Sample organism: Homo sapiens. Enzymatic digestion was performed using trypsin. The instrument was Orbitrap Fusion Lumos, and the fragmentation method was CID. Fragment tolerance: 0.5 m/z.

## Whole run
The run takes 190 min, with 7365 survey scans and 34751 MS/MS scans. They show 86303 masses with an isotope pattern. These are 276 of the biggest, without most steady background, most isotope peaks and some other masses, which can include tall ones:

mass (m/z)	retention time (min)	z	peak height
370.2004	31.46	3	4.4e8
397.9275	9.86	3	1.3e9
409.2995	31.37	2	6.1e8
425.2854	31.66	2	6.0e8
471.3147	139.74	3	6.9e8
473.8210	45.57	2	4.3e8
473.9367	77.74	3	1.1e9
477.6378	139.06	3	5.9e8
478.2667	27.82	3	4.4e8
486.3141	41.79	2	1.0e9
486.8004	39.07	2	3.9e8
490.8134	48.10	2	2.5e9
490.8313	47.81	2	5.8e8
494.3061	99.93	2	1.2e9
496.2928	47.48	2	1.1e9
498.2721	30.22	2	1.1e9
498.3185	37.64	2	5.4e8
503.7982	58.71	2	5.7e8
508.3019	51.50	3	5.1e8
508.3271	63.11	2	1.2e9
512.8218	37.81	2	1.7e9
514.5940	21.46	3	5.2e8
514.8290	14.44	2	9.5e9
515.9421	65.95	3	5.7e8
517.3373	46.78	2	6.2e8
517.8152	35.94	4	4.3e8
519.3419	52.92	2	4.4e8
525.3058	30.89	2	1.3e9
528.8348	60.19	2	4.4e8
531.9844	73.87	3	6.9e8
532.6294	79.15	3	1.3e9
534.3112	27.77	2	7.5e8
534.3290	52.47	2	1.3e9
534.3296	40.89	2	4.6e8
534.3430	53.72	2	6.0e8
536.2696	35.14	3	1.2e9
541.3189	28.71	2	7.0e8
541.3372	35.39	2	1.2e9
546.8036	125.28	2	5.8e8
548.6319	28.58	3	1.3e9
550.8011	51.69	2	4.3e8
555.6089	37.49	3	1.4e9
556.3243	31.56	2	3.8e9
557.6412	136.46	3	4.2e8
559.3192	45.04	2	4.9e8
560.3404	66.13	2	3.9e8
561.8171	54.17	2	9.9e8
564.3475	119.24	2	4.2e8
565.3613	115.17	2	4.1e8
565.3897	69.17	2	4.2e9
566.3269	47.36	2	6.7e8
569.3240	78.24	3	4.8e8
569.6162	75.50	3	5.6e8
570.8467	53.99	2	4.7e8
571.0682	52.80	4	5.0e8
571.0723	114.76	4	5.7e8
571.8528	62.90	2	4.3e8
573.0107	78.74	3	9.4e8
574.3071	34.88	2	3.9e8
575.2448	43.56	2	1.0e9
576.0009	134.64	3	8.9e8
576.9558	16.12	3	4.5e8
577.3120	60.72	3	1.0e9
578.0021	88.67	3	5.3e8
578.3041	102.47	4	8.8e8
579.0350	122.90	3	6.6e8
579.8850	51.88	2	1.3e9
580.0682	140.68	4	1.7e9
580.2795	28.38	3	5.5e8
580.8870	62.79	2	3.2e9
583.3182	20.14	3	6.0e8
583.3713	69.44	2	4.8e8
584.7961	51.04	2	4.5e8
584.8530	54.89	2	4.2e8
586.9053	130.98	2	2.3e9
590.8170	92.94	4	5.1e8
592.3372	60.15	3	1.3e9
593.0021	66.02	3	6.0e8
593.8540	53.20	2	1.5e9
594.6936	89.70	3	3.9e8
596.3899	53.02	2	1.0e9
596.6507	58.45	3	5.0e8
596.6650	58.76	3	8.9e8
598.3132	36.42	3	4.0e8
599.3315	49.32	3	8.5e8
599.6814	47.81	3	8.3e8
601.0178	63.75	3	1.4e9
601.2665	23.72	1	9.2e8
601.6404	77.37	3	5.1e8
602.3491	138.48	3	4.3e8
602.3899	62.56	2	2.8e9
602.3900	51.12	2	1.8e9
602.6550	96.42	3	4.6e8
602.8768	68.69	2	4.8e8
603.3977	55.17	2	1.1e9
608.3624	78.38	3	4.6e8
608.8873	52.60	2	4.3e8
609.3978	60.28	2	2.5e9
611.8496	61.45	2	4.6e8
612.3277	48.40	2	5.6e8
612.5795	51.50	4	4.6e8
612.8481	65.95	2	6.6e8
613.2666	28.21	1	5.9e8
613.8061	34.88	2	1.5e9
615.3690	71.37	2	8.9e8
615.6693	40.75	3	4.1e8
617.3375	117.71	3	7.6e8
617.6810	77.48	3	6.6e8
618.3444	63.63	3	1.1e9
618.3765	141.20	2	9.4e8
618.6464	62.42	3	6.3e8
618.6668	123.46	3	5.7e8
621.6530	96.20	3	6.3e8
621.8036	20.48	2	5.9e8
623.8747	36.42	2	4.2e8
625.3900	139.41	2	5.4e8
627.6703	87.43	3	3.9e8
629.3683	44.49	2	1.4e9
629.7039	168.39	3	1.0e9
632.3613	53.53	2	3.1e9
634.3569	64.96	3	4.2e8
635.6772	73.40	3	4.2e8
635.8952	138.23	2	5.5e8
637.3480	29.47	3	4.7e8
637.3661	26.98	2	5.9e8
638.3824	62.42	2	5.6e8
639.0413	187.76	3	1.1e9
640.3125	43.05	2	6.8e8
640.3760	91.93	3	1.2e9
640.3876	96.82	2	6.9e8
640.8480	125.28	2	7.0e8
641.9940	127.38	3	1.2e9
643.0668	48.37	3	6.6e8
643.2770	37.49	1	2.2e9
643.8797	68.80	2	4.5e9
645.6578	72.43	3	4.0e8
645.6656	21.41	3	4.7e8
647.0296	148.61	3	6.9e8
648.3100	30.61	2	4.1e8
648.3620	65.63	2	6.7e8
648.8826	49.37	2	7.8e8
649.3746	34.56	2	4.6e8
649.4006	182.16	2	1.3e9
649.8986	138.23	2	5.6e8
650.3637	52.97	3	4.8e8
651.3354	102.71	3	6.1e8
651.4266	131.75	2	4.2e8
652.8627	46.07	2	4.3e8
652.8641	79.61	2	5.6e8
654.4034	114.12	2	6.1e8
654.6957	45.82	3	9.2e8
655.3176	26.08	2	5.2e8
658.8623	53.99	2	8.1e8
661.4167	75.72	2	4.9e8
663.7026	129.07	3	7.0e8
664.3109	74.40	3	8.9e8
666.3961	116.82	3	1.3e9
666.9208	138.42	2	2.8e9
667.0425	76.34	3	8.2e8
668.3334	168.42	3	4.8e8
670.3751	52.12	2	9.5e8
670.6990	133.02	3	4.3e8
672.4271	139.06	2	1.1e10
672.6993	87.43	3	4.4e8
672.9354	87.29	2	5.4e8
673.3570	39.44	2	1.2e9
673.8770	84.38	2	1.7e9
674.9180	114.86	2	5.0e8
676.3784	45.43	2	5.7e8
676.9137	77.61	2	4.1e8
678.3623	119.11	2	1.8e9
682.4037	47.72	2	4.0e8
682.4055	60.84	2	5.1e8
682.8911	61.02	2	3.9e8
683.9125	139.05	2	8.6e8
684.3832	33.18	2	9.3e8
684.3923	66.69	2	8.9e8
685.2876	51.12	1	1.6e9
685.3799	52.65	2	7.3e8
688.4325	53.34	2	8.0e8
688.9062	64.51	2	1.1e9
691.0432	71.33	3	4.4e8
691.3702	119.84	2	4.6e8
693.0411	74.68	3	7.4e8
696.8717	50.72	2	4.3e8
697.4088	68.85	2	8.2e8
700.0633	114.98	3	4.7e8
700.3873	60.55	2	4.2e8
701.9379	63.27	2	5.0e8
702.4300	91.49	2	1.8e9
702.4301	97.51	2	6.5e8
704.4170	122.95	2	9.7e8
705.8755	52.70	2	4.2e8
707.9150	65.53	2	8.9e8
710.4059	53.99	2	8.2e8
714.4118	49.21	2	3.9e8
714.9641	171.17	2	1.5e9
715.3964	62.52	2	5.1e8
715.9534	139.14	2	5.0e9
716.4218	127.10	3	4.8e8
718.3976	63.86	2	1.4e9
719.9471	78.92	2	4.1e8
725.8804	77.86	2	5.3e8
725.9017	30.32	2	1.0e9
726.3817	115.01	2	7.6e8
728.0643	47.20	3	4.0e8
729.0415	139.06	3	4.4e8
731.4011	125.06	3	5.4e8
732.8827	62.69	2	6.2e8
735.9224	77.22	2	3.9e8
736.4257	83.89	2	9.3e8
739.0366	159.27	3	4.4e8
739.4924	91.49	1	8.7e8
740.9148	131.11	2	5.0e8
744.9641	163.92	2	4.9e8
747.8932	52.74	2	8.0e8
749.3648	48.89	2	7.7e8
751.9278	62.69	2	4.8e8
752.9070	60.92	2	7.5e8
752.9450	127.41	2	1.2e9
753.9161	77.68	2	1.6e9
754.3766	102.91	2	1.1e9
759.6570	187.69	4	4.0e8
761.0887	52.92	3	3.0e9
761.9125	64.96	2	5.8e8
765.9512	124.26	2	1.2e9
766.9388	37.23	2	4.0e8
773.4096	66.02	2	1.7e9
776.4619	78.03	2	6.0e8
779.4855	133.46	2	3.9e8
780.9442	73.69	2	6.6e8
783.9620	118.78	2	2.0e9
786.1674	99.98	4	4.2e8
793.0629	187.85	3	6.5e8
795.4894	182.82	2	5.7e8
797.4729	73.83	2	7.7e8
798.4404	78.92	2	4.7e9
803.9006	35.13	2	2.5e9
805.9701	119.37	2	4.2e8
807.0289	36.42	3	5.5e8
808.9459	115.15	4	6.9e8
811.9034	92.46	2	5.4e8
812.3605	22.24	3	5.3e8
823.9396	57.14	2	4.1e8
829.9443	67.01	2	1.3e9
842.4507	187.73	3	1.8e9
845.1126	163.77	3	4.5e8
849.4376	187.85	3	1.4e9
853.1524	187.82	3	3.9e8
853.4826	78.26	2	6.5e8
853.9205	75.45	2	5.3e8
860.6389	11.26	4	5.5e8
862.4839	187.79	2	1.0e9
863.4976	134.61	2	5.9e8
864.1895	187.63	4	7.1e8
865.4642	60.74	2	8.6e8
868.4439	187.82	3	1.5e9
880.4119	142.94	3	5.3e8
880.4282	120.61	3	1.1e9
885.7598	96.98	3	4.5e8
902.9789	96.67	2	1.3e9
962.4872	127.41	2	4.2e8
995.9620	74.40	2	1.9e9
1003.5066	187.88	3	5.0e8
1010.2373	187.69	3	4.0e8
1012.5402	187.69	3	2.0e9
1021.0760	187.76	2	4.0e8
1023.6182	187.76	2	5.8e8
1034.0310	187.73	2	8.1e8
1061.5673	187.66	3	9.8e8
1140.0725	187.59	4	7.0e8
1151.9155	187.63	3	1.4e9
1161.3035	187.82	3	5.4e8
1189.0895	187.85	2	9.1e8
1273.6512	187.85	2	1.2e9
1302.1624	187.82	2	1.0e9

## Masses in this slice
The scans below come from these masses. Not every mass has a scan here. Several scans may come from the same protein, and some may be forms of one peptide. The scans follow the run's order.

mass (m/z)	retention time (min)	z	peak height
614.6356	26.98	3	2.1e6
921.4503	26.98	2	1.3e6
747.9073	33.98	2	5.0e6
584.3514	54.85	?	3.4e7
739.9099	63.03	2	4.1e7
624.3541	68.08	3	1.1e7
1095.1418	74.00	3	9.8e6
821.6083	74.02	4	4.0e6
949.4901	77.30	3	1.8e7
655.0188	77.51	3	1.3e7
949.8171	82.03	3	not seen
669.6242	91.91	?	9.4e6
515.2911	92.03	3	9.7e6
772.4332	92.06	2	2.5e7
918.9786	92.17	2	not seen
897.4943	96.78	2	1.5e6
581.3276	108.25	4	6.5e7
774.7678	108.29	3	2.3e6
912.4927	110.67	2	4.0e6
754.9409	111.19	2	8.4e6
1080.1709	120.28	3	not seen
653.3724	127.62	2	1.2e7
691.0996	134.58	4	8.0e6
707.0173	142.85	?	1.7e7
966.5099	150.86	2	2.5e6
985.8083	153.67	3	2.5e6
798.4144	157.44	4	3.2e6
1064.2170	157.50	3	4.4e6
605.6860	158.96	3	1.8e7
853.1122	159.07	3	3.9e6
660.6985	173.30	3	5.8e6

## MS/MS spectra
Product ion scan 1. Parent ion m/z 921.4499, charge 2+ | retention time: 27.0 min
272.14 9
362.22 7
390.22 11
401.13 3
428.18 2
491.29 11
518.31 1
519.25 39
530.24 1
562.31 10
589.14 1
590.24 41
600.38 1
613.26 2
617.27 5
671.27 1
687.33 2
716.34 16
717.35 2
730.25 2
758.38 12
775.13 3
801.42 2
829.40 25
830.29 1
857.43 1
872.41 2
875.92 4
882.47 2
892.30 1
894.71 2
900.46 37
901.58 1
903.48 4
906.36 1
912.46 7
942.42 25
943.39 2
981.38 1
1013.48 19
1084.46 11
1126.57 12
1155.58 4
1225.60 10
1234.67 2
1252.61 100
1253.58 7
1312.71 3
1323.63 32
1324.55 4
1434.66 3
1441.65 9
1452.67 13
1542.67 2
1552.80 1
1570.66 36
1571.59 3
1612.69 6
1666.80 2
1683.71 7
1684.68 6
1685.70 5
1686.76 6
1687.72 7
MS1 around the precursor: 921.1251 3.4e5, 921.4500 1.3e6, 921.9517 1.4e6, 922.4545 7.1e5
Assignments:
272.14  y2 +PR
401.13  y3 +E
530.24  y4 +E
617.27  y5 +S
716.34  y6 +V
942.42  y8 +PE
1013.48  y9 +A
1084.46  y10 +A
1155.58  y11 +A
1252.61  y12 +P
1323.63  y13 +A
1452.67  y14 +E
390.22  b1 +[TMT6plex]-C[Carbamidomethyl]
519.25  b2 +E
590.24  b3 +A
687.33  b4 +P
758.38  b5 +A
829.40  b6 +A
900.46  b7 +A
1126.57  b9 +PE
1225.60  b10 +V
1312.71  b11 +S
1441.65  b12 +E
1570.66  b13 +E
1434.66  y14-H2O
882.47  b7-H2O
362.22  a1
491.29  a2
562.31  a3
730.25  a5
872.41  a7
1542.67  a13
912.46  precursor-H2O++
717.35  y6 isotope
830.29  b6 isotope
901.58  b7 isotope
943.39  y8 isotope
1253.58  y12 isotope
1324.55  y13 isotope
1571.59  b13 isotope
Candidate sequences:
- [TMT6plex]-C[Carbamidomethyl]EAPAAAPEVSEEPR: high, 99%
Protein: Neurogenic locus notch homolog protein 3 (NOTCH3, Q9UM47)

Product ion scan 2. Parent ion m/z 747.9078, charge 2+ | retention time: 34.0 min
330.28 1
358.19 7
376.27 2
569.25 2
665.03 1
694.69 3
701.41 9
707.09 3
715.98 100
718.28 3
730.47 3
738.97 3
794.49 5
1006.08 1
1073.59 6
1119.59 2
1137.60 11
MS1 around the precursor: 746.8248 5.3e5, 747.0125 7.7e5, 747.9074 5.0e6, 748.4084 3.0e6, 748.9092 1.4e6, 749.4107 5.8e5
Assignments:
376.27  y1 +K[TMT6plex]
794.49  y5
1137.60  y8 +PMD
701.41  b4
569.25  b3-NH3
330.28  a1
738.97  precursor-H2O++
Candidate sequences:
- [TMT6plex]-QPMDM[Oxidation]GTIK[TMT6plex]: high, 99%
Protein: Bromodomain-containing protein 2 (BRD2, P25440)

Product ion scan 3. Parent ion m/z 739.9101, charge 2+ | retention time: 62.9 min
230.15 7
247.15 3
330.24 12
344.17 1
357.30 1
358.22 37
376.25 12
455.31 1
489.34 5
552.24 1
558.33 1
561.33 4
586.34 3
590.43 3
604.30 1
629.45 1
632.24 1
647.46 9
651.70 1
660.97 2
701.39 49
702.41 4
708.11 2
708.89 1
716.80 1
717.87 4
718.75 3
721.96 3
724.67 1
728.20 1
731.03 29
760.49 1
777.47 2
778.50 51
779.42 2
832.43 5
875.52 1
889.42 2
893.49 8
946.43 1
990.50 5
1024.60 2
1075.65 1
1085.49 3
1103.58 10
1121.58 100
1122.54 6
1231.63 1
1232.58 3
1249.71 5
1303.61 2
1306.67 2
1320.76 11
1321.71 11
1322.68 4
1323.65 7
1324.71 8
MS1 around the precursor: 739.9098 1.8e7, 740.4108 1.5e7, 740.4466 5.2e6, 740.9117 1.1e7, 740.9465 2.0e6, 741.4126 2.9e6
Against scan 2, this peptide measures about 16.00 Da lighter. The peaks in common include scan 2's b4 and y1. Moved by the same mass: scan 2's y5 to 778.50, y8 to 1121.58.
Assignments:
376.25  y1 +K[TMT6plex]
489.34  y2 +I
590.43  y3 +T
647.46  y4 +G
778.50  y5 +M
893.49  y6 +D
1024.60  y7 +M
1121.58  y8 +P
561.33  y8++
358.22  b1 +[TMT6plex]-Q
455.31  b2 +P
586.34  b3 +M
701.39  b4 +D
832.43  b5 +M
889.42  b6 +G
990.50  b7 +T
1103.58  b8 +I
629.45  y4-H2O
760.49  y5-H2O
875.52  y6-H2O
1085.49  b8-H2O
330.24  a1
558.33  a3
731.03  precursor-H2O++
702.41  b4 isotope
779.42  y5 isotope
1122.54  y8 isotope
Candidate sequences:
- [TMT6plex]-QPMDMGTIK[TMT6plex]: high, 99%
Protein: Bromodomain-containing protein 2 (BRD2, P25440)

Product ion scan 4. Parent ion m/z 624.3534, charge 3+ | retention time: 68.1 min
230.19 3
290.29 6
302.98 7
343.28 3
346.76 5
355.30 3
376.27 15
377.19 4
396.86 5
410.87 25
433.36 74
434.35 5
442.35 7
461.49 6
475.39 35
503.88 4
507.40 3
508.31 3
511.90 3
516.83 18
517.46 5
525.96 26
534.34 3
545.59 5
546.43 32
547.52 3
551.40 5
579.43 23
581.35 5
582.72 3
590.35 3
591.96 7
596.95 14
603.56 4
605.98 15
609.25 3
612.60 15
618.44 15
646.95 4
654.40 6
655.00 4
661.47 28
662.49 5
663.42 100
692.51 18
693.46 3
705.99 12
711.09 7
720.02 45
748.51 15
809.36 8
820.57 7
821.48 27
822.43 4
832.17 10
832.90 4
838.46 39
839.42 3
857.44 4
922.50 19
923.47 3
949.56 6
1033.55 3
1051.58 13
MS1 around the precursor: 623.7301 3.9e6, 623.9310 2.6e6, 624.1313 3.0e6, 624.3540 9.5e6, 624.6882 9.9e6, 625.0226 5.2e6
Assignments:
376.27  y1 +K[TMT6plex]
433.36  y2 +G
546.43  y3 +L
661.47  y4 +D
821.48  y5 +C[Carbamidomethyl]
922.50  y6 +T
1051.58  y7 +E
590.35  y8++ +Q
646.95  y9++ +L
343.28  b1 +[TMT6plex]-I
442.35  b2 +V
579.43  b3 +H
692.51  b4 +L
346.76  b4++
820.57  b5 +Q
410.87  b5++
949.56  b6 +E
475.39  b6++
525.96  b7++ +T
605.98  b8++ +C[Carbamidomethyl]
663.42  b9++ +D
720.02  b10++ +L
748.51  b11++ +G
516.83  b7-H2O++
596.95  b8-H2O++
551.40  a3
618.44  precursor-H2O+++
377.19  y1 isotope
434.35  y2 isotope
547.52  y3 isotope
662.49  y4 isotope
693.46  b4 isotope
822.43  y5 isotope
923.47  y6 isotope
Candidate sequences:
- [TMT6plex]-IVHLQETC[Carbamidomethyl]DLGK[TMT6plex]: high, 99%
Protein: Neurolysin, mitochondrial (NLN, Q9BYT8)

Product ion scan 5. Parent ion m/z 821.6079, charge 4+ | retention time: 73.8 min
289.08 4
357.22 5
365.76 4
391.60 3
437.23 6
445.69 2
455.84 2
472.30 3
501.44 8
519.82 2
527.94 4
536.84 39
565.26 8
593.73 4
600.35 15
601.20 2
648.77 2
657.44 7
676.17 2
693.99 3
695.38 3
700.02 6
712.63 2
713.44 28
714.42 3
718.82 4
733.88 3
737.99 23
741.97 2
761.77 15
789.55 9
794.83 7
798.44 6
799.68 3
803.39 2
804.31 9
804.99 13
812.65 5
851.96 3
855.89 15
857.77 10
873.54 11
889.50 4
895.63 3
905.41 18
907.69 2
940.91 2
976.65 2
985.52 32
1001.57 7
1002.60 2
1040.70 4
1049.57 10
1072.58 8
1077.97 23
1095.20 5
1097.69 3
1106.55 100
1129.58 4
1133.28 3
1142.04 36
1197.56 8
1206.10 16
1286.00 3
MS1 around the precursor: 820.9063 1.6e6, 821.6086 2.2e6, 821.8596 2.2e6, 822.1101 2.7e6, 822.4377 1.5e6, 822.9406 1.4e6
Assignments:
733.88  y12++
855.89  y14++ +DE
905.41  y15++ +V
985.52  y16++ +C[Carbamidomethyl]
1049.57  y17++ +Q
1077.97  y18++ +G
1106.55  y19++ +G
1142.04  y20++ +A
761.77  y20+++
1206.10  y21++ +Q
804.31  y21+++
1286.00  y22++ +C[Carbamidomethyl]
857.77  y22+++
472.30  b2 +[TMT6plex]-LE
600.35  b3 +Q
713.44  b4 +L
873.54  b5 +C[Carbamidomethyl]
1001.57  b6 +Q
501.44  b6++
1072.58  b7 +A
536.84  b7++
1129.58  b8 +G
789.55  y13-H2O++
737.99  y19+++ or b11++
714.42  b4 isotope
1002.60  b6 isotope
Candidate sequences:
- [TMT6plex]-LEQLC[Carbamidomethyl]QAGGQC[Carbamidomethyl]VDEDSSHYC[Carbamidomethyl]VC[Carbamidomethyl]PEGR: high, 99%
Protein: Neurogenic locus notch homolog protein 3 (NOTCH3, Q9UM47)

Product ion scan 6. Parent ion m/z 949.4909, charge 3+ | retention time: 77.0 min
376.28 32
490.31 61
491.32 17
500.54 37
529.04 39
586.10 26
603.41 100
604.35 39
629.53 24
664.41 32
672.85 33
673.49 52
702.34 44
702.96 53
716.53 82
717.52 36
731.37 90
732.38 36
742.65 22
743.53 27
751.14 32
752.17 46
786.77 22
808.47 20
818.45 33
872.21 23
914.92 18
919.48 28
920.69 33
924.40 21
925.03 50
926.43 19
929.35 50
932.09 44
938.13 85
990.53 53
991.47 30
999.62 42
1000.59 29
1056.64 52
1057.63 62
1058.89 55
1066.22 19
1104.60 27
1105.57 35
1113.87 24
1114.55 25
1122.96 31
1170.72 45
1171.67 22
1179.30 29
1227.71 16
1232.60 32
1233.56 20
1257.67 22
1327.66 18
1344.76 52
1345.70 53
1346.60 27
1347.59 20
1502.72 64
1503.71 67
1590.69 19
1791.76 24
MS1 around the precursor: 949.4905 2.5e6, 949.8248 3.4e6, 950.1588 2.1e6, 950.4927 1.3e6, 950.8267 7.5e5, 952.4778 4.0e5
Assignments:
376.28  y1 +K[TMT6plex]
490.31  y2 +N
603.41  y3 +L
716.53  y4 +I
999.62  y7 +PGE
500.54  y7++
1056.64  y8 +G
529.04  y8++
1170.72  y9 +N
586.10  y9++
1257.67  y10 +S
629.53  y10++
1344.76  y11 +S
672.85  y11++
751.14  y13++ +GV
872.21  y15++ +QN
929.35  y16++ +N
1058.89  y19++ +STA
731.37  b5
818.45  b6 +S
919.48  b7 +T
990.53  b8 +A
1104.60  b9 +N
1232.60  b10 +Q
702.34  b12++ +NG
1502.72  b13 +V
752.17  b13++
924.40  b17++
1066.22  b20++ +PGE
1122.96  b21++ +I
1179.30  b22++ +L
1327.66  y11-NH3
491.32  y2 isotope
604.35  y3 isotope
717.52  y4 isotope
732.38  b5 isotope
991.47  b8 isotope
1000.59  y7 isotope
1171.67  y9 isotope
1233.56  b10 isotope
1345.70  y11 isotope
1503.71  b13 isotope
Candidate sequences:
- [TMT6plex]-EDGTVSTANQNGVSSNGPGEILNK[TMT6plex]: high, 99%
Protein: Mesoderm induction early response protein 1 (MIER1, Q8N108)

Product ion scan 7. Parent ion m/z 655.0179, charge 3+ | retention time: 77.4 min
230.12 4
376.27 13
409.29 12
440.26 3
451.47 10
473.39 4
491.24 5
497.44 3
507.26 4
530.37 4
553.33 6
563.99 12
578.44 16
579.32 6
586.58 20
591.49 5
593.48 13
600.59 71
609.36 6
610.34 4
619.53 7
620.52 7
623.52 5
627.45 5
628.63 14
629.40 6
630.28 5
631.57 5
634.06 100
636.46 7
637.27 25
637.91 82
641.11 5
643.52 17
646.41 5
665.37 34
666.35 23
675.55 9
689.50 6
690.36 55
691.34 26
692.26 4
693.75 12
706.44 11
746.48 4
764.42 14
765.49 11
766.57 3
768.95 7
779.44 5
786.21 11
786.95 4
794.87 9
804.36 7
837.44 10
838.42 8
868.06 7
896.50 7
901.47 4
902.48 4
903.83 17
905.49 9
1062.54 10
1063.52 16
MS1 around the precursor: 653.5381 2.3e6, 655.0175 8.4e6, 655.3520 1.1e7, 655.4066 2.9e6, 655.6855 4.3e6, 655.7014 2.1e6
Assignments:
376.27  y1 +K[TMT6plex]
491.24  y2 +D
578.44  y3 +S
665.37  y4 +S
764.42  y5 +V
901.47  y6 +H
451.47  y6++
563.99  y8++ +PQ
637.27  y9++ +F
690.36  b4
837.44  b5 +F
1062.54  b7 +PQ
600.59  b8++ +H
693.75  b10++ +VS
794.87  b12++ +SD
473.39  y2-H2O
746.48  y5-H2O
579.32  y3 isotope
691.34  b4 isotope
Candidate sequences:
- [TMT6plex]-TMLDFPQHVSSDK[TMT6plex]: high, 99%
Protein: Neurolysin, mitochondrial (NLN, Q9BYT8)

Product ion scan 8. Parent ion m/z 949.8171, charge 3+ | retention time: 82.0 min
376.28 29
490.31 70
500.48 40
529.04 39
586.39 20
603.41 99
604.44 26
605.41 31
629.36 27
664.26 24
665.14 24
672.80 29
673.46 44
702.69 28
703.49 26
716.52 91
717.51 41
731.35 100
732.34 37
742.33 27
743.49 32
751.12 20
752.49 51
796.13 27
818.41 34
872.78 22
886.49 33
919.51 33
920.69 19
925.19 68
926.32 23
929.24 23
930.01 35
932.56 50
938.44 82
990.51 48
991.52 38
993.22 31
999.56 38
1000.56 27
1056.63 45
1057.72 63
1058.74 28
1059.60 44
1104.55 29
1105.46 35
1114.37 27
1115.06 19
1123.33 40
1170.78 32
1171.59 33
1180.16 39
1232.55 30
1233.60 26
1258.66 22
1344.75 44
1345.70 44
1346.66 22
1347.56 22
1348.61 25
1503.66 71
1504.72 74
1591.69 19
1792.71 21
Relative to scan 6, this peptide measures about 0.98 Da heavier. Recurring here: scan 6's y7, y7++, y8, y8++, y10++, y11, y11++ and y13++.
Assignments:
376.28  y1 +K[TMT6plex]
490.31  y2 +N
603.41  y3 +L
716.52  y4 +I
999.56  y7 +PGE
500.48  y7++
1056.63  y8 +G
529.04  y8++
629.36  y10++ +SN
1344.75  y11 +S
672.80  y11++
751.12  y13++ +GV
872.78  y15++ +QN[Deamidated]
731.35  b5
818.41  b6 +S
919.51  b7 +T
990.51  b8 +A
1104.55  b9 +N
1232.55  b10 +Q
702.69  b12++ +N[Deamidated]G
1503.66  b13 +V
752.49  b13++
796.13  b14++ +S
925.19  b17++ +SNG
1123.33  b21++
586.39  y3-NH3
743.49  b13-H2O++
1057.72  b20-H2O++
1170.78  y9 or b22-H2O++
604.44  y3 isotope
717.51  y4 isotope
732.34  b5 isotope
920.69  b7 isotope
991.52  b8 isotope
1000.56  y7 isotope
1233.60  b10 isotope
1345.70  y11 isotope
1504.72  b13 isotope
Candidate sequences:
- [TMT6plex]-EDGTVSTANQN[Deamidated]GVSSNGPGEILNK[TMT6plex]: medium, 75%
- [TMT6plex]-EDGTVSTAN[Deamidated]QNGVSSNGPGEILNK[TMT6plex]: very low, 10%
- [TMT6plex]-EDGTVSTANQ[Deamidated]NGVSSNGPGEILNK[TMT6plex]: very low, 5%
Protein: Mesoderm induction early response protein 1 (MIER1, Q8N108)

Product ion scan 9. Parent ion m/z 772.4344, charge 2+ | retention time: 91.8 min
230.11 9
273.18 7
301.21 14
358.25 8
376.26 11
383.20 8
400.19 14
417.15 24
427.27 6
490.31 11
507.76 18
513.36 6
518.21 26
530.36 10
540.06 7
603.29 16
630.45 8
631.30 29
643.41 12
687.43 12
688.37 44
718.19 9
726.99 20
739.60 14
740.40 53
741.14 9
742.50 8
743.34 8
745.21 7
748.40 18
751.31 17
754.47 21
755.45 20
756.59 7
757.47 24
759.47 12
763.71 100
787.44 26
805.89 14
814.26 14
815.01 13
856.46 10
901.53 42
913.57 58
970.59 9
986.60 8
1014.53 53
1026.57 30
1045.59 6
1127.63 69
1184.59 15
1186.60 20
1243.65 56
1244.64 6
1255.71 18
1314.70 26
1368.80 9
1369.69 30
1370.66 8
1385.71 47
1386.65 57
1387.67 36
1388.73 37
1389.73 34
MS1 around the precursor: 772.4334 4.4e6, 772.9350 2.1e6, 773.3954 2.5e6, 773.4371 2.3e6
Assignments:
417.15  y4
530.36  y5 +I
643.41  y6 +L
757.47  y7 +N
856.46  y8 +V
913.57  y9 +G
1026.57  y10 +L
1186.60  y11 +C[Carbamidomethyl]
1243.65  y12 +G
301.21  b1 +[TMT6plex]-A
358.25  b2 +G
518.21  b3 +C[Carbamidomethyl]
631.30  b4 +L
688.37  b5 +G
787.44  b6 +V
901.53  b7 +N
1014.53  b8 +L
1127.63  b9 +I
1184.59  b10 +G
1255.71  b11 +A
1369.69  b12 +N
400.19  y4-NH3
513.36  y5-NH3
740.40  y7-NH3
273.18  a1
490.31  a3
603.29  a4
763.71  precursor-H2O++
1244.64  y12 isotope
1370.66  b12 isotope
Candidate sequences:
- [TMT6plex]-AGC[Carbamidomethyl]LGVNLIGANR: high, 99%
Protein: Helicase ARIP4 (RAD54L2, Q9Y4B4)

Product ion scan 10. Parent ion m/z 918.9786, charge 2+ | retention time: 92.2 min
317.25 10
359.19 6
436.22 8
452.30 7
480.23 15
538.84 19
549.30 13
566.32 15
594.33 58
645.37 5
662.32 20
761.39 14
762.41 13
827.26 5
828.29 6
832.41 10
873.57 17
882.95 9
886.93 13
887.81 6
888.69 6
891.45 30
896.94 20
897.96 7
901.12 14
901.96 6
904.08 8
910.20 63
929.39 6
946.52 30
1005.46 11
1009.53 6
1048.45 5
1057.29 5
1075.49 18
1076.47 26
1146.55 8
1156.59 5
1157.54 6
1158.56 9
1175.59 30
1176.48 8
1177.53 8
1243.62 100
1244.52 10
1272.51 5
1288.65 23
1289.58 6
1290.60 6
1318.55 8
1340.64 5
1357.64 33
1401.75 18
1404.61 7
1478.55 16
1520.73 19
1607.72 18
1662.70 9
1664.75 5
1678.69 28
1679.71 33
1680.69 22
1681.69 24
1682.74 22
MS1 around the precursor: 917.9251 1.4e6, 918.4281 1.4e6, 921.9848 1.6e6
Assignments:
436.22  y3 +C[Carbamidomethyl]TR
549.30  y4 +L
662.32  y5 +L
761.39  y6 +V
832.41  y7 +A
946.52  y8 +N
1075.49  y9 +E
1146.55  y10 +A
1243.62  y11 +P
1357.64  y12 +N
1520.73  y13 +Y
317.25  b1 +[TMT6plex]-S
480.23  b2 +Y
594.33  b3 +N
762.41  b5 +PA
891.45  b6 +E
1005.46  b7 +N
1076.47  b8 +A
1175.59  b9 +V
1288.65  b10 +L
1401.75  b11 +L
1662.70  b13 +C[Carbamidomethyl]T
645.37  y5-NH3
929.39  y8-NH3
1340.64  y12-NH3
1157.54  b9-H2O
1158.56  b9-NH3
452.30  a2
566.32  a3
1048.45  a8
910.20  precursor-H2O++
1176.48  b9 isotope
1244.52  y11 isotope
1289.58  b10 isotope
Candidate sequences:
- [TMT6plex]-SYNPAENAVLLC[Carbamidomethyl]TR: high, 99%
Protein: Coatomer subunit alpha (COPA, P53621)

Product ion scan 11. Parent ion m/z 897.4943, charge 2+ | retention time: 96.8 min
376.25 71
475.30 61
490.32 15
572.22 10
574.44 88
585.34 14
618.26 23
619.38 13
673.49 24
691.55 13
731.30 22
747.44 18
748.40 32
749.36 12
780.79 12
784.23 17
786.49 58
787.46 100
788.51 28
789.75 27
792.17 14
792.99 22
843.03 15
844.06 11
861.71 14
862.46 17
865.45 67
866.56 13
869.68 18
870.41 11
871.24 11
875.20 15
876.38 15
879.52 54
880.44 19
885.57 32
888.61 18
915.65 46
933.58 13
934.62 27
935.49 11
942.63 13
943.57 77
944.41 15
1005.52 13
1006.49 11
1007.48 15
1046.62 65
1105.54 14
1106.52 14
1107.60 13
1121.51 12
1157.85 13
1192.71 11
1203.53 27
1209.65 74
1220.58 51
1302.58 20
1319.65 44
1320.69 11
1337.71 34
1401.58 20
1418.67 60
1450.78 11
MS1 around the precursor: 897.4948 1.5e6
Assignments:
376.25  y1 +K[TMT6plex]
475.30  y2 +V
574.44  y3 +V
673.49  y4 +V
787.46  y5 +N
915.65  y6 +Q
1046.62  y7 +M
1209.65  y8 +Y
1337.71  y9 +Q
1450.78  y10 +L
585.34  b5
748.40  b6 +Y
879.52  b7 +M
1007.48  b8 +Q
1121.51  b9 +N
1220.58  b10 +V
1319.65  b11 +V
1418.67  b12 +V
1192.71  y8-NH3
731.30  b6-NH3
862.46  b7-NH3
1203.53  b10-NH3
1302.58  b11-NH3
888.61  precursor-H2O++
749.36  b6 isotope
788.51  y5 isotope
880.44  b7 isotope
Candidate sequences:
- TNQLQYMQNVVVK[TMT6plex]: high, 99%
Protein: Bromodomain-containing protein 3 (BRD3, Q15059)

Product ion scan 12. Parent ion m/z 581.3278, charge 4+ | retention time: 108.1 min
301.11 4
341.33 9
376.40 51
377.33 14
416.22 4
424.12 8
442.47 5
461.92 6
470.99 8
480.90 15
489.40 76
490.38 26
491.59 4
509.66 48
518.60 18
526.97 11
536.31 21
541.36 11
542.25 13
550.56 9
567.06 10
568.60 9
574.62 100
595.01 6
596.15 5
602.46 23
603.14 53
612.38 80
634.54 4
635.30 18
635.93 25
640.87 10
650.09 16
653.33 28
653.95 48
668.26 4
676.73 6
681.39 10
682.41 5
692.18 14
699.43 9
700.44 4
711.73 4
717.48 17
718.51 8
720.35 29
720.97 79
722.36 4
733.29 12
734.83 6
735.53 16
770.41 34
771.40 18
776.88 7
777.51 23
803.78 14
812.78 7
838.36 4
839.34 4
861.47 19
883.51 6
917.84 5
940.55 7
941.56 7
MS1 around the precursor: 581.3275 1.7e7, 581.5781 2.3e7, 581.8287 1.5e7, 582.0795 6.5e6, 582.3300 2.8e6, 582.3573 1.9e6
Assignments:
376.40  y1 +K[TMT6plex]
489.40  y2 +I
602.46  y3 +I
717.48  y4 +D
567.06  y7++ +DYH
635.30  y8++ +H
424.12  y8+++
692.18  y9++ +L
720.35  y10++ +G
480.90  y10+++
776.88  y11++ +L
542.25  y12+++ +A
541.36  b3 +[TMT6plex]-PVD
612.38  b4 +A
699.43  b5 +S
770.41  b6 +A
883.51  b7 +L
940.55  b8 +G
470.99  b8++
653.33  b11++ +LHD
734.83  b12++ +Y
574.62  b14+++ +HD
681.39  b5-H2O
518.60  y11+++ or b9-H2O++
377.33  y1 isotope
490.38  y2 isotope
682.41  b5-H2O isotope
718.51  y4 isotope
771.40  b6 isotope
Candidate sequences:
- [TMT6plex]-PVDASALGLHDYHDIIK[TMT6plex]: high, 99%
Protein: Bromodomain-containing protein 2 (BRD2, P25440)

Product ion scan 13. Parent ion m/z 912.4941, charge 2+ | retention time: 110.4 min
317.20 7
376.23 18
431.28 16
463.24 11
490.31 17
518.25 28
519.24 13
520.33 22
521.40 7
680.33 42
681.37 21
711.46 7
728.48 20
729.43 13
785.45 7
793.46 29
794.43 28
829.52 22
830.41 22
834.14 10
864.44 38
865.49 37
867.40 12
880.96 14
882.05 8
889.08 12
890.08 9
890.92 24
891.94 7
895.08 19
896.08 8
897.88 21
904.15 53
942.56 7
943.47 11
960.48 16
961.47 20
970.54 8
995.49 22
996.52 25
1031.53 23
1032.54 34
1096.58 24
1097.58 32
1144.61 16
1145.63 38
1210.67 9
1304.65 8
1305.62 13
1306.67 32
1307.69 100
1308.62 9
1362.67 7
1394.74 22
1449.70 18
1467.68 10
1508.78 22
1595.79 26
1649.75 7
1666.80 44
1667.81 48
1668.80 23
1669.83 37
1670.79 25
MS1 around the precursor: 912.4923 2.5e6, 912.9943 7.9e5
Assignments:
376.23  y1 +K[TMT6plex]
463.24  y2 +S
520.33  y3 +G
680.33  y4 +C[Carbamidomethyl]
793.46  y5 +L
864.44  y6 +A
995.49  y7 +M
1096.58  y8 +T
1306.67  y10 +PL
317.20  b1 +[TMT6plex]-S
431.28  b2 +N
518.25  b3 +S
728.48  b5 +PL
829.52  b6 +T
960.48  b7 +M
1031.53  b8 +A
1144.61  b9 +L
1304.65  b10 +C[Carbamidomethyl]
711.46  b5-NH3
942.56  b7-H2O
943.47  b7-NH3
490.31  a3
519.24  b3 isotope
521.40  y3 isotope
681.37  y4 isotope
Candidate sequences:
- [TMT6plex]-SNSPLTMALC[Carbamidomethyl]GSK[TMT6plex]: high, 99%
Protein: DNA-directed RNA polymerase III subunit RPC1 (POLR3A, O14802)

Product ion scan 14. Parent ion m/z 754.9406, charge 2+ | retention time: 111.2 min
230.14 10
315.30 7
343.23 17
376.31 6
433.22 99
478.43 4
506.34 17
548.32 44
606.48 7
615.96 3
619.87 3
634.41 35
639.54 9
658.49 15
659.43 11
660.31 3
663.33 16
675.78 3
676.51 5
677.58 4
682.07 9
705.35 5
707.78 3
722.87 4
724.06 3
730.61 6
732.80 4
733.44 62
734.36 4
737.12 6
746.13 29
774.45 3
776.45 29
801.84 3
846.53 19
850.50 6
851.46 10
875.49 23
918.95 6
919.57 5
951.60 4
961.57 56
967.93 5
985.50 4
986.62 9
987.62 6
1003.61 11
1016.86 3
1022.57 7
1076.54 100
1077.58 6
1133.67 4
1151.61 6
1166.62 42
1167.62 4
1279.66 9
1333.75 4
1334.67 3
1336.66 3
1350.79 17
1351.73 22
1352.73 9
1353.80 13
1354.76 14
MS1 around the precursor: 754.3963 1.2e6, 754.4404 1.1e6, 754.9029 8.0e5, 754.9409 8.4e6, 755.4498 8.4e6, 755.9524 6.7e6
Assignments:
376.31  y1 +K[TMT6plex]
433.22  y2 +G
548.32  y3 +D
663.33  y4 +D
776.45  y5 +L
875.49  y6 +V
1003.61  y7 +Q
1166.62  y8 +Y
343.23  b1 +[TMT6plex]-L
506.34  b2 +Y
634.41  b3 +Q
733.44  b4 +V
846.53  b5 +L
961.57  b6 +D
1076.54  b7 +D
1133.67  b8 +G
985.50  y7-H2O
986.62  y7-NH3
315.30  a1
478.43  a2
606.48  a3
746.13  precursor-H2O++
734.36  b4 isotope
987.62  y7-NH3 isotope
1077.58  b7 isotope
1167.62  y8 isotope
Candidate sequences:
- [TMT6plex]-LYQVLDDGK[TMT6plex]: high, 99%
Protein: Nesprin-1 (SYNE1, Q8NF91)

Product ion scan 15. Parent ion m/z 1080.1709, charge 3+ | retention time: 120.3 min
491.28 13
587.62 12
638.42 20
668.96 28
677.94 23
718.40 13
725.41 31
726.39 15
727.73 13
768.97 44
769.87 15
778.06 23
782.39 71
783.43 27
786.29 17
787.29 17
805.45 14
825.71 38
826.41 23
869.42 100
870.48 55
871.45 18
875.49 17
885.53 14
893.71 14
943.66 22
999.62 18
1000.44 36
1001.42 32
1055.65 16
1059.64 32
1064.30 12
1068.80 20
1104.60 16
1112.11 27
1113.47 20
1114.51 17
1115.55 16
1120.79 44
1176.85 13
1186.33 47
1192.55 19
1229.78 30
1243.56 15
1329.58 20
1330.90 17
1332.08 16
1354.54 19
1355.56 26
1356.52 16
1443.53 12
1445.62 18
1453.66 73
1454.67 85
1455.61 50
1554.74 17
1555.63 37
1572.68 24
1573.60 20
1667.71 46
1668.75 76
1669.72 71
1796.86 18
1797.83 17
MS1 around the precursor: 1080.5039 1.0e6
Assignments:
491.28  y2 +DK[TMT6plex]
638.42  y3 +M[Oxidation]
725.41  y4 +S
782.39  y5 +G
869.42  y6 +S
1000.44  y7 +M
1113.47  y8 +L
1329.58  y10 +SE
1443.53  y11 +N
893.71  y14++ +TIQ
875.49  b6
1104.60  b8 +ND
1354.54  b10 +SY
677.94  b10++
1453.66  b11 +V
1554.74  b12 +T
778.06  b12++
1667.71  b13 +I
768.97  b12-H2O++
786.29  y12++ or b5-H2O
726.39  y4 isotope
783.43  y5 isotope
870.48  y6 isotope
1114.51  y8 isotope
Candidate sequences:
- [TMT6plex]-GEDLC[Carbamidomethyl]ANDSYVTIQNSELMSGSM[Oxidation]DK[TMT6plex]: high, 99%
Protein: DNA-directed RNA polymerase III subunit RPC1 (POLR3A, O14802)

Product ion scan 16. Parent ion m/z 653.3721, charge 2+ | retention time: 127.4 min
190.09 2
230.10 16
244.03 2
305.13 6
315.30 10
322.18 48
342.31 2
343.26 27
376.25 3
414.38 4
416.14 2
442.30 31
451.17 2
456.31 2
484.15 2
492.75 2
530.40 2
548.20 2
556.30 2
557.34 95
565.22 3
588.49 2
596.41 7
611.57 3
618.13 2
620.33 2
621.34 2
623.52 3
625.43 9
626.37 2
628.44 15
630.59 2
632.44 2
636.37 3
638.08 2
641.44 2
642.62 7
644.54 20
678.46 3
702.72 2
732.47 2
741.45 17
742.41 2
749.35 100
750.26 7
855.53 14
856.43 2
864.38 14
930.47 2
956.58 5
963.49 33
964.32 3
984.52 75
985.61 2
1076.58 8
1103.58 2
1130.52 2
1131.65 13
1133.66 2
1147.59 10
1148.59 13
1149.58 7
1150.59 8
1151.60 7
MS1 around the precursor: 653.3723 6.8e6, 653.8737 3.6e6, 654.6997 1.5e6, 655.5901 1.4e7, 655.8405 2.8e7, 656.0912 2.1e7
Assignments:
322.18  y2 +FR
565.22  y4 +NE
678.46  y5 +L
749.35  y6 +A
864.38  y7 +D
963.49  y8 +V
343.26  b1 +[TMT6plex]-I
442.30  b2 +V
557.34  b3 +D
628.44  b4 +A
741.45  b5 +L
855.53  b6 +N
984.52  b7 +E
1131.65  b8 +F
305.13  y2-NH3
548.20  y4-NH3
732.47  y6-NH3
315.30  a1
414.38  a2
956.58  a7
1103.58  a8
644.54  precursor-H2O++
742.41  b5 isotope
750.26  y6 isotope
856.43  b6 isotope
964.32  y8 isotope
985.61  b7 isotope
Candidate sequences:
- [TMT6plex]-IVDALNEFR: high, 99%
Protein: Folliculin-interacting protein 1 (FNIP1, Q8TF40)

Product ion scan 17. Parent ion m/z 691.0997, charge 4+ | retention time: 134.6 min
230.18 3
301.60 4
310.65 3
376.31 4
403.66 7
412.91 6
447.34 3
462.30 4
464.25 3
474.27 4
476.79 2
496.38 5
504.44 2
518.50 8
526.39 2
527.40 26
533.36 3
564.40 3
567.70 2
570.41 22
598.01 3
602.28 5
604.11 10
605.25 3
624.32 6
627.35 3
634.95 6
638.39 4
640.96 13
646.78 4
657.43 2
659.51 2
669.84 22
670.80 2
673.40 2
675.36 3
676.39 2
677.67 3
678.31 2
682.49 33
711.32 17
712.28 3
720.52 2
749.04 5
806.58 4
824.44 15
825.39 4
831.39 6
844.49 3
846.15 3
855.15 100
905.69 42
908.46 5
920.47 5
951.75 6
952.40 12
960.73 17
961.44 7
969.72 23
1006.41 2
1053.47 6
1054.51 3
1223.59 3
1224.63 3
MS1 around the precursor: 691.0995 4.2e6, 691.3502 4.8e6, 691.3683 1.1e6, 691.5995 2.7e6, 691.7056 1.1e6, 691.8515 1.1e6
Assignments:
526.39  y4
627.35  y5 +T
831.39  y7 +GF
602.28  y10++ +C[Carbamidomethyl]LV
720.52  y12++ +VH
749.04  y13++ +G
855.15  y15++ +PD
570.41  y15+++
905.69  y16++ +T
604.11  y16+++
969.72  y17++ +Q
464.25  b2 +[TMT6plex]-SF
624.32  b3 +C[Carbamidomethyl]
824.44  b5 +SL
952.40  b6 +Q
1053.47  b7 +T
527.40  b7++
640.96  y17-H2O+++ or y17-NH3+++
711.32  b4 or b11++
825.39  b5 isotope
1054.51  b7 isotope
Candidate sequences:
- [TMT6plex]-SFC[Carbamidomethyl]SLQTPDGVHC[Carbamidomethyl]LVGFTLTHR: high, 99%
Protein: Arylamine N-acetyltransferase 1 (NAT1, P18440)

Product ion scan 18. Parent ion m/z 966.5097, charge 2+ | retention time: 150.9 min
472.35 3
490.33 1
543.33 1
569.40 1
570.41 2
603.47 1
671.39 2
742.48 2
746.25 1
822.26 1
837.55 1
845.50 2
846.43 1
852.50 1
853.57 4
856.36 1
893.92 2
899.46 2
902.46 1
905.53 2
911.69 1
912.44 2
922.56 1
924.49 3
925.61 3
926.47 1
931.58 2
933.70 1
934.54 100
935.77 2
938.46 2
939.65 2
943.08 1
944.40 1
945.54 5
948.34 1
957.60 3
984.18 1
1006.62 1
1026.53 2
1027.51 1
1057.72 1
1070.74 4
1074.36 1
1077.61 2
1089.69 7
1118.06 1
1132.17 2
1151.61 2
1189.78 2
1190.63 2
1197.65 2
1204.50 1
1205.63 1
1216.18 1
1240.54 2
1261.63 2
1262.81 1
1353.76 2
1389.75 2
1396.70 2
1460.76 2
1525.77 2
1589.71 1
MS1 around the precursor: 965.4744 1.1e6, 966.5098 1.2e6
Assignments:
1261.63  y11
1460.76  y13 +AQ
472.35  b2 +[TMT6plex]-LE
671.39  b4 +AQ
1077.61  b8
957.60  precursor-H2O++
1262.81  y11 isotope
Candidate sequences:
- [TMT6plex]-LEAQAYTAYLSGM[Oxidation]LR: fairly high, 90%
Protein: Signal recognition particle subunit SRP68 (SRP68, Q9UHB9)

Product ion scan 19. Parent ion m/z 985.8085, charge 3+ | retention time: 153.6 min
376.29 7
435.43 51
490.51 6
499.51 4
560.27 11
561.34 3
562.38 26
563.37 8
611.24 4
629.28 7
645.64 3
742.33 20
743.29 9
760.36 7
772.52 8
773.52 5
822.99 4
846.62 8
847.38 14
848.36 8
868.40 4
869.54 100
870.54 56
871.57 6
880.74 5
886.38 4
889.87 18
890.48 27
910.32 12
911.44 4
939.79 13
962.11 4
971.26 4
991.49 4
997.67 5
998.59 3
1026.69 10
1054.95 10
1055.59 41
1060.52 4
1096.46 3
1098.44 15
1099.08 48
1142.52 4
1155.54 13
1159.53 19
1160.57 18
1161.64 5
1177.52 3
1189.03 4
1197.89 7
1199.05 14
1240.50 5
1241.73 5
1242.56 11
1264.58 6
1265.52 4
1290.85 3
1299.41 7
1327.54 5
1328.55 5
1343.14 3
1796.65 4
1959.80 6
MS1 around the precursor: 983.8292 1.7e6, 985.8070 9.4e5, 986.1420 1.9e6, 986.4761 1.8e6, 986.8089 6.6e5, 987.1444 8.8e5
Assignments:
376.29  y1 +K[TMT6plex]
562.38  y2 +W
772.52  y4 +PI
869.54  y5 +P
435.43  y5++
997.67  y6 +Q
499.51  y6++
846.62  y12++
939.79  y14++ +VS
1026.69  y16++ +SS
1054.95  y17++ +G
1098.44  y18++ +S
1155.54  y19++ +L
1199.05  y20++ +S
1242.56  y21++ +S
1299.41  y22++ +N
1343.14  y23++ +S
560.27  b6
760.36  b8 +SL
847.38  b9 +S
991.49  b11 +GS
1177.52  b13 +SV
1264.58  b14 +S
629.28  b7-H2O
742.33  b8-H2O
886.38  b10-H2O
1060.52  b12-H2O
1159.53  b13-H2O
889.87  y13++ or b19-H2O++
561.34  b6 isotope
563.37  y2 isotope
773.52  y4 isotope
848.36  b9 isotope
870.54  y5 isotope
998.59  y6 isotope
1265.52  b14 isotope
Candidate sequences:
- [Acetyl]-AASSNSSLSGSSVSSDAEEYQPPIWK[TMT6plex]: high, 99%
Protein: Beta-chimaerin (CHN2, P52757)

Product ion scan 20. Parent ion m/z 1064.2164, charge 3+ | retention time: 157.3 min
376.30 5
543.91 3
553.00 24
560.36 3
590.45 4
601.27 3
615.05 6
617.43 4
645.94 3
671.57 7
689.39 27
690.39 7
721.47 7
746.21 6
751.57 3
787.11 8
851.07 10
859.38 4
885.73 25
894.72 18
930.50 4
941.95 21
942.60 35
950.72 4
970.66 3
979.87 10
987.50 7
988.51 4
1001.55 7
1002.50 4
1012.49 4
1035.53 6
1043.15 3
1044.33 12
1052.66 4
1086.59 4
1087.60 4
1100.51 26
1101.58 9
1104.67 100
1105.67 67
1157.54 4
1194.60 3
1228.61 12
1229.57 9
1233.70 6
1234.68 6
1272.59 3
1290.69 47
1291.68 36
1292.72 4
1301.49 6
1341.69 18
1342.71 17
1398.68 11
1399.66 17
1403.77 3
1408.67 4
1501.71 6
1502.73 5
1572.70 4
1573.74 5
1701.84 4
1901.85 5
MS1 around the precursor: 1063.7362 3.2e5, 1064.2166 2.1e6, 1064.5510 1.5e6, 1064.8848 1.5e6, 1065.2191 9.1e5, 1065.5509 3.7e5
Assignments:
376.30  y1 +K[TMT6plex]
590.45  y3 +TL
721.47  y4 +M
1104.67  y8
553.00  y8++
1233.70  y9 +E
617.43  y9++
1290.69  y10 +G
645.94  y10++
1403.77  y11 +I
560.36  b3 +[TMT6plex]-AQM
689.39  b4 +E
930.50  b7 +PGS
1001.55  b8 +A
1100.51  b9 +V
1157.54  b10 +G
1228.61  b11 +A
1341.69  b12 +L
1501.71  b13 +C[Carbamidomethyl]
751.57  b13++
1572.70  b14 +A
787.11  b14++
851.07  b15++ +Q
894.72  b16++ +S
979.87  b18++ +IG
1044.33  b19++ +E
1087.60  y8-NH3
1272.59  y10-H2O
885.73  b16-H2O++
941.95  b17-H2O++
970.66  b18-H2O++
1399.66  b26-H2O++ or b26-NH3++
690.39  b4 isotope
1002.50  b8 isotope
1101.58  b9 isotope
1105.67  y8 isotope
1229.57  b11 isotope
1234.68  y9 isotope
1291.68  y10 isotope
1342.71  b12 isotope
1502.73  b13 isotope
Candidate sequences:
- [TMT6plex]-AQMEPGSAVGALC[Carbamidomethyl]AQSIGEPGTQMTLK[TMT6plex]: high, 99%
Protein: DNA-directed RNA polymerase III subunit RPC1 (POLR3A, O14802)

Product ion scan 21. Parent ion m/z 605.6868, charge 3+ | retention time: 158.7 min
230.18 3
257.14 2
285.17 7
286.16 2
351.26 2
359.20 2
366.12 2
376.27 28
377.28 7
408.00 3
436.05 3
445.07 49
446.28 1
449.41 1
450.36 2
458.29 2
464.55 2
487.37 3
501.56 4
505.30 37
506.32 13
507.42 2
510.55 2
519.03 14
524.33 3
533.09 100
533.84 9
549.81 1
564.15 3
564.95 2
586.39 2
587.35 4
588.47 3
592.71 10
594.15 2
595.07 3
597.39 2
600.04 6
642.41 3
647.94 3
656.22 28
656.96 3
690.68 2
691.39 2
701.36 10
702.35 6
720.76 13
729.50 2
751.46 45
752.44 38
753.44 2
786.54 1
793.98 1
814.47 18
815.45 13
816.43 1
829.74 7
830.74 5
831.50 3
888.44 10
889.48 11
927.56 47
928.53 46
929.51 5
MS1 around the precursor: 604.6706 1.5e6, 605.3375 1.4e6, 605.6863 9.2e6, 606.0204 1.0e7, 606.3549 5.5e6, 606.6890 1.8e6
Assignments:
376.27  y1 +K[TMT6plex]
505.30  y2 +E
751.46  y4 +FV
888.44  y5 +H
445.07  y5++
701.36  b4
814.47  b5 +L
927.56  b6 +L
533.09  b7++ +H
656.22  b9++ +FV
720.76  b10++ +E
487.37  y2-H2O
586.39  y3-H2O
377.28  y1 isotope
506.32  y2 isotope
702.35  b4 isotope
Candidate sequences:
- [TMT6plex]-EVENLLHFVEK[TMT6plex]: high, 99%
Protein: Helicase ARIP4 (RAD54L2, Q9Y4B4)

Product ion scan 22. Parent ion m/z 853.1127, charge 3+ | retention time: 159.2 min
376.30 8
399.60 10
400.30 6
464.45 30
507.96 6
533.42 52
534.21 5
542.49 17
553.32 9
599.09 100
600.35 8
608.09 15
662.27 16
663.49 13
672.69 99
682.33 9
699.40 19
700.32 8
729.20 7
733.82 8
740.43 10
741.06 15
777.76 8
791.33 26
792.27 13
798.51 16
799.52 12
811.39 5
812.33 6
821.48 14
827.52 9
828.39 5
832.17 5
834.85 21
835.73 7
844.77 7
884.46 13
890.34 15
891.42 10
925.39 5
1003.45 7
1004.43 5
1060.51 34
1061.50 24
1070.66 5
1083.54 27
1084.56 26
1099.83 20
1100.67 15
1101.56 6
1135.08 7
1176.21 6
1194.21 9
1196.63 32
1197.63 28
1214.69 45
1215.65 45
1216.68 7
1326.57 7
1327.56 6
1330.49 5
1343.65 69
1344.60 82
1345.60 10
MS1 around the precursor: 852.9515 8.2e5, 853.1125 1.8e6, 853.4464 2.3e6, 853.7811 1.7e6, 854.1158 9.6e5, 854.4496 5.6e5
Assignments:
533.42  y4
662.27  y5 +E
791.33  y6 +E
890.34  y7 +V
1003.45  y8 +L
1060.51  y9 +G
1343.65  y12 +PSV
672.69  y12++
600.35  b3 +[TMT6plex]-QLE
699.40  b4 +V
798.51  b5 +V
464.45  b6++ +E
1214.69  b9 +SSI
608.09  b9++
834.85  b14++
884.46  b15++ +V
682.33  b4-NH3
1083.54  b8-H2O
1196.63  b9-H2O
740.43  b12-H2O++
700.32  b4 isotope
792.27  y6 isotope
891.42  y7 isotope
1004.43  y8 isotope
1061.50  y9 isotope
Candidate sequences:
- [TMT6plex]-QLEVVESSIPSVGLVEENEDR: high, 99%
Protein: Nesprin-1 (SYNE1, Q8NF91)

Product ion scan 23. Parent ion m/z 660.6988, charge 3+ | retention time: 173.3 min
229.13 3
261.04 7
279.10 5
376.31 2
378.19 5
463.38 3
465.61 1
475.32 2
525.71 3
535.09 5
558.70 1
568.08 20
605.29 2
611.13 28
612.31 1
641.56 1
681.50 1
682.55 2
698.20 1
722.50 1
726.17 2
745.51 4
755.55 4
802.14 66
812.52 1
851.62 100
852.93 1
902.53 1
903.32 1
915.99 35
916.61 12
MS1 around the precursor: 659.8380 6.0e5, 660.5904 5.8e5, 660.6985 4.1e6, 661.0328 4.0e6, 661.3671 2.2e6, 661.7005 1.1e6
Assignments:
279.10  y2 +EM
378.19  y3 +V
463.38  b7++
745.51  b12++
802.14  b13++ +I
851.62  b14++ +V
915.99  b15++ +E
261.04  y2-H2O
Candidate sequences:
- [TMT6plex]-LGEVALLQGNHQIVEM: high, 99%
Protein: Coatomer subunit alpha (COPA, P53621)

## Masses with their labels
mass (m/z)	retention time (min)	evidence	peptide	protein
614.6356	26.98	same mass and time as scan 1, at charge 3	[TMT6plex]-C[Carbamidomethyl]EAPAAAPEVSEEPR	NOTCH3
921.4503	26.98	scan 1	[TMT6plex]-C[Carbamidomethyl]EAPAAAPEVSEEPR	NOTCH3
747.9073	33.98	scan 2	[TMT6plex]-QPMDM[Oxidation]GTIK[TMT6plex]	BRD2
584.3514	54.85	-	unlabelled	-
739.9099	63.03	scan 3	[TMT6plex]-QPMDMGTIK[TMT6plex]	BRD2
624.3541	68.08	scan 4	[TMT6plex]-IVHLQETC[Carbamidomethyl]DLGK[TMT6plex]	NLN
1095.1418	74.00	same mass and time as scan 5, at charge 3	[TMT6plex]-LEQLC[Carbamidomethyl]QAGGQC[Carbamidomethyl]VDEDSSHYC[Carbamidomethyl]VC[Carbamidomethyl]PEGR	NOTCH3
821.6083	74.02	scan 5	[TMT6plex]-LEQLC[Carbamidomethyl]QAGGQC[Carbamidomethyl]VDEDSSHYC[Carbamidomethyl]VC[Carbamidomethyl]PEGR	NOTCH3
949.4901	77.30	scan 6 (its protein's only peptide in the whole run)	[TMT6plex]-EDGTVSTANQNGVSSNGPGEILNK[TMT6plex]	MIER1 (rests on one peptide)
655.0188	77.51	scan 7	[TMT6plex]-TMLDFPQHVSSDK[TMT6plex]	NLN
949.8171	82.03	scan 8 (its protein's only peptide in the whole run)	[TMT6plex]-EDGTVSTANQN[Deamidated]GVSSNGPGEILNK[TMT6plex] (site uncertain)	MIER1 (rests on one peptide)
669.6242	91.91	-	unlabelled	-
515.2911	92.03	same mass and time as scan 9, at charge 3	[TMT6plex]-AGC[Carbamidomethyl]LGVNLIGANR	RAD54L2
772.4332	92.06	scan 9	[TMT6plex]-AGC[Carbamidomethyl]LGVNLIGANR	RAD54L2
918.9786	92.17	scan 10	[TMT6plex]-SYNPAENAVLLC[Carbamidomethyl]TR	COPA
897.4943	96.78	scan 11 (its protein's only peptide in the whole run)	TNQLQYMQNVVVK[TMT6plex]	BRD3 (rests on one peptide)
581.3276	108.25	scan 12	[TMT6plex]-PVDASALGLHDYHDIIK[TMT6plex]	BRD2
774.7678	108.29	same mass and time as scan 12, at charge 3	[TMT6plex]-PVDASALGLHDYHDIIK[TMT6plex]	BRD2
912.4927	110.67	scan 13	[TMT6plex]-SNSPLTMALC[Carbamidomethyl]GSK[TMT6plex]	POLR3A
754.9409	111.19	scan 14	[TMT6plex]-LYQVLDDGK[TMT6plex]	SYNE1
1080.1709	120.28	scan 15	[TMT6plex]-GEDLC[Carbamidomethyl]ANDSYVTIQNSELMSGSM[Oxidation]DK[TMT6plex]	POLR3A
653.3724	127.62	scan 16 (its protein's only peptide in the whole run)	[TMT6plex]-IVDALNEFR	FNIP1 (rests on one peptide)
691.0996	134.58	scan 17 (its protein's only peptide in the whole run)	[TMT6plex]-SFC[Carbamidomethyl]SLQTPDGVHC[Carbamidomethyl]LVGFTLTHR	NAT1 (rests on one peptide)
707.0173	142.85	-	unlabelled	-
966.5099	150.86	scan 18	[TMT6plex]-LEAQAYTAYLSGM[Oxidation]LR	SRP68
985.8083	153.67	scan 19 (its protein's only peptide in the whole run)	[Acetyl]-AASSNSSLSGSSVSSDAEEYQPPIWK[TMT6plex]	CHN2 (rests on one peptide)
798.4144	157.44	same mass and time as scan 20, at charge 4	[TMT6plex]-AQMEPGSAVGALC[Carbamidomethyl]AQSIGEPGTQMTLK[TMT6plex]	POLR3A
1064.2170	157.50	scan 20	[TMT6plex]-AQMEPGSAVGALC[Carbamidomethyl]AQSIGEPGTQMTLK[TMT6plex]	POLR3A
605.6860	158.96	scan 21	[TMT6plex]-EVENLLHFVEK[TMT6plex]	RAD54L2
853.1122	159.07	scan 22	[TMT6plex]-QLEVVESSIPSVGLVEENEDR	SYNE1
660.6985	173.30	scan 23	[TMT6plex]-LGEVALLQGNHQIVEM	COPA

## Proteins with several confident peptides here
- Scans 1 and 5: 2 peptides of Neurogenic locus notch homolog protein 3 (NOTCH3, Q9UM47). These scans cover residues 1051-1076 and 1372-1386 of its 2321 residues.
- Scans 2, 3 and 12: 2 peptides of Bromodomain-containing protein 2 (BRD2, P25440). These scans cover residues 119-127 and 375-391 of its 801 residues.
- Scans 4 and 7: 2 peptides of Neurolysin, mitochondrial (NLN, Q9BYT8). These scans cover residues 104-116 and 146-157 of its 704 residues.
- Scans 9 and 21: 2 peptides of Helicase ARIP4 (RAD54L2, Q9Y4B4). These scans cover residues 818-830 and 902-912 of its 1467 residues.
- Scans 10 and 23: 2 peptides of Coatomer subunit alpha (COPA, P53621). These scans cover residues 369-382 and 677-692 of its 1224 residues.
- Scans 13, 15 and 20: 3 peptides of DNA-directed RNA polymerase III subunit RPC1 (POLR3A, O14802). These scans cover residues 628-652, 774-786 and 1025-1051 of its 1390 residues.
- Scans 14 and 22: 2 peptides of Nesprin-1 (SYNE1, Q8NF91). These scans cover residues 6704-6724 and 6746-6754 of its 8797 residues.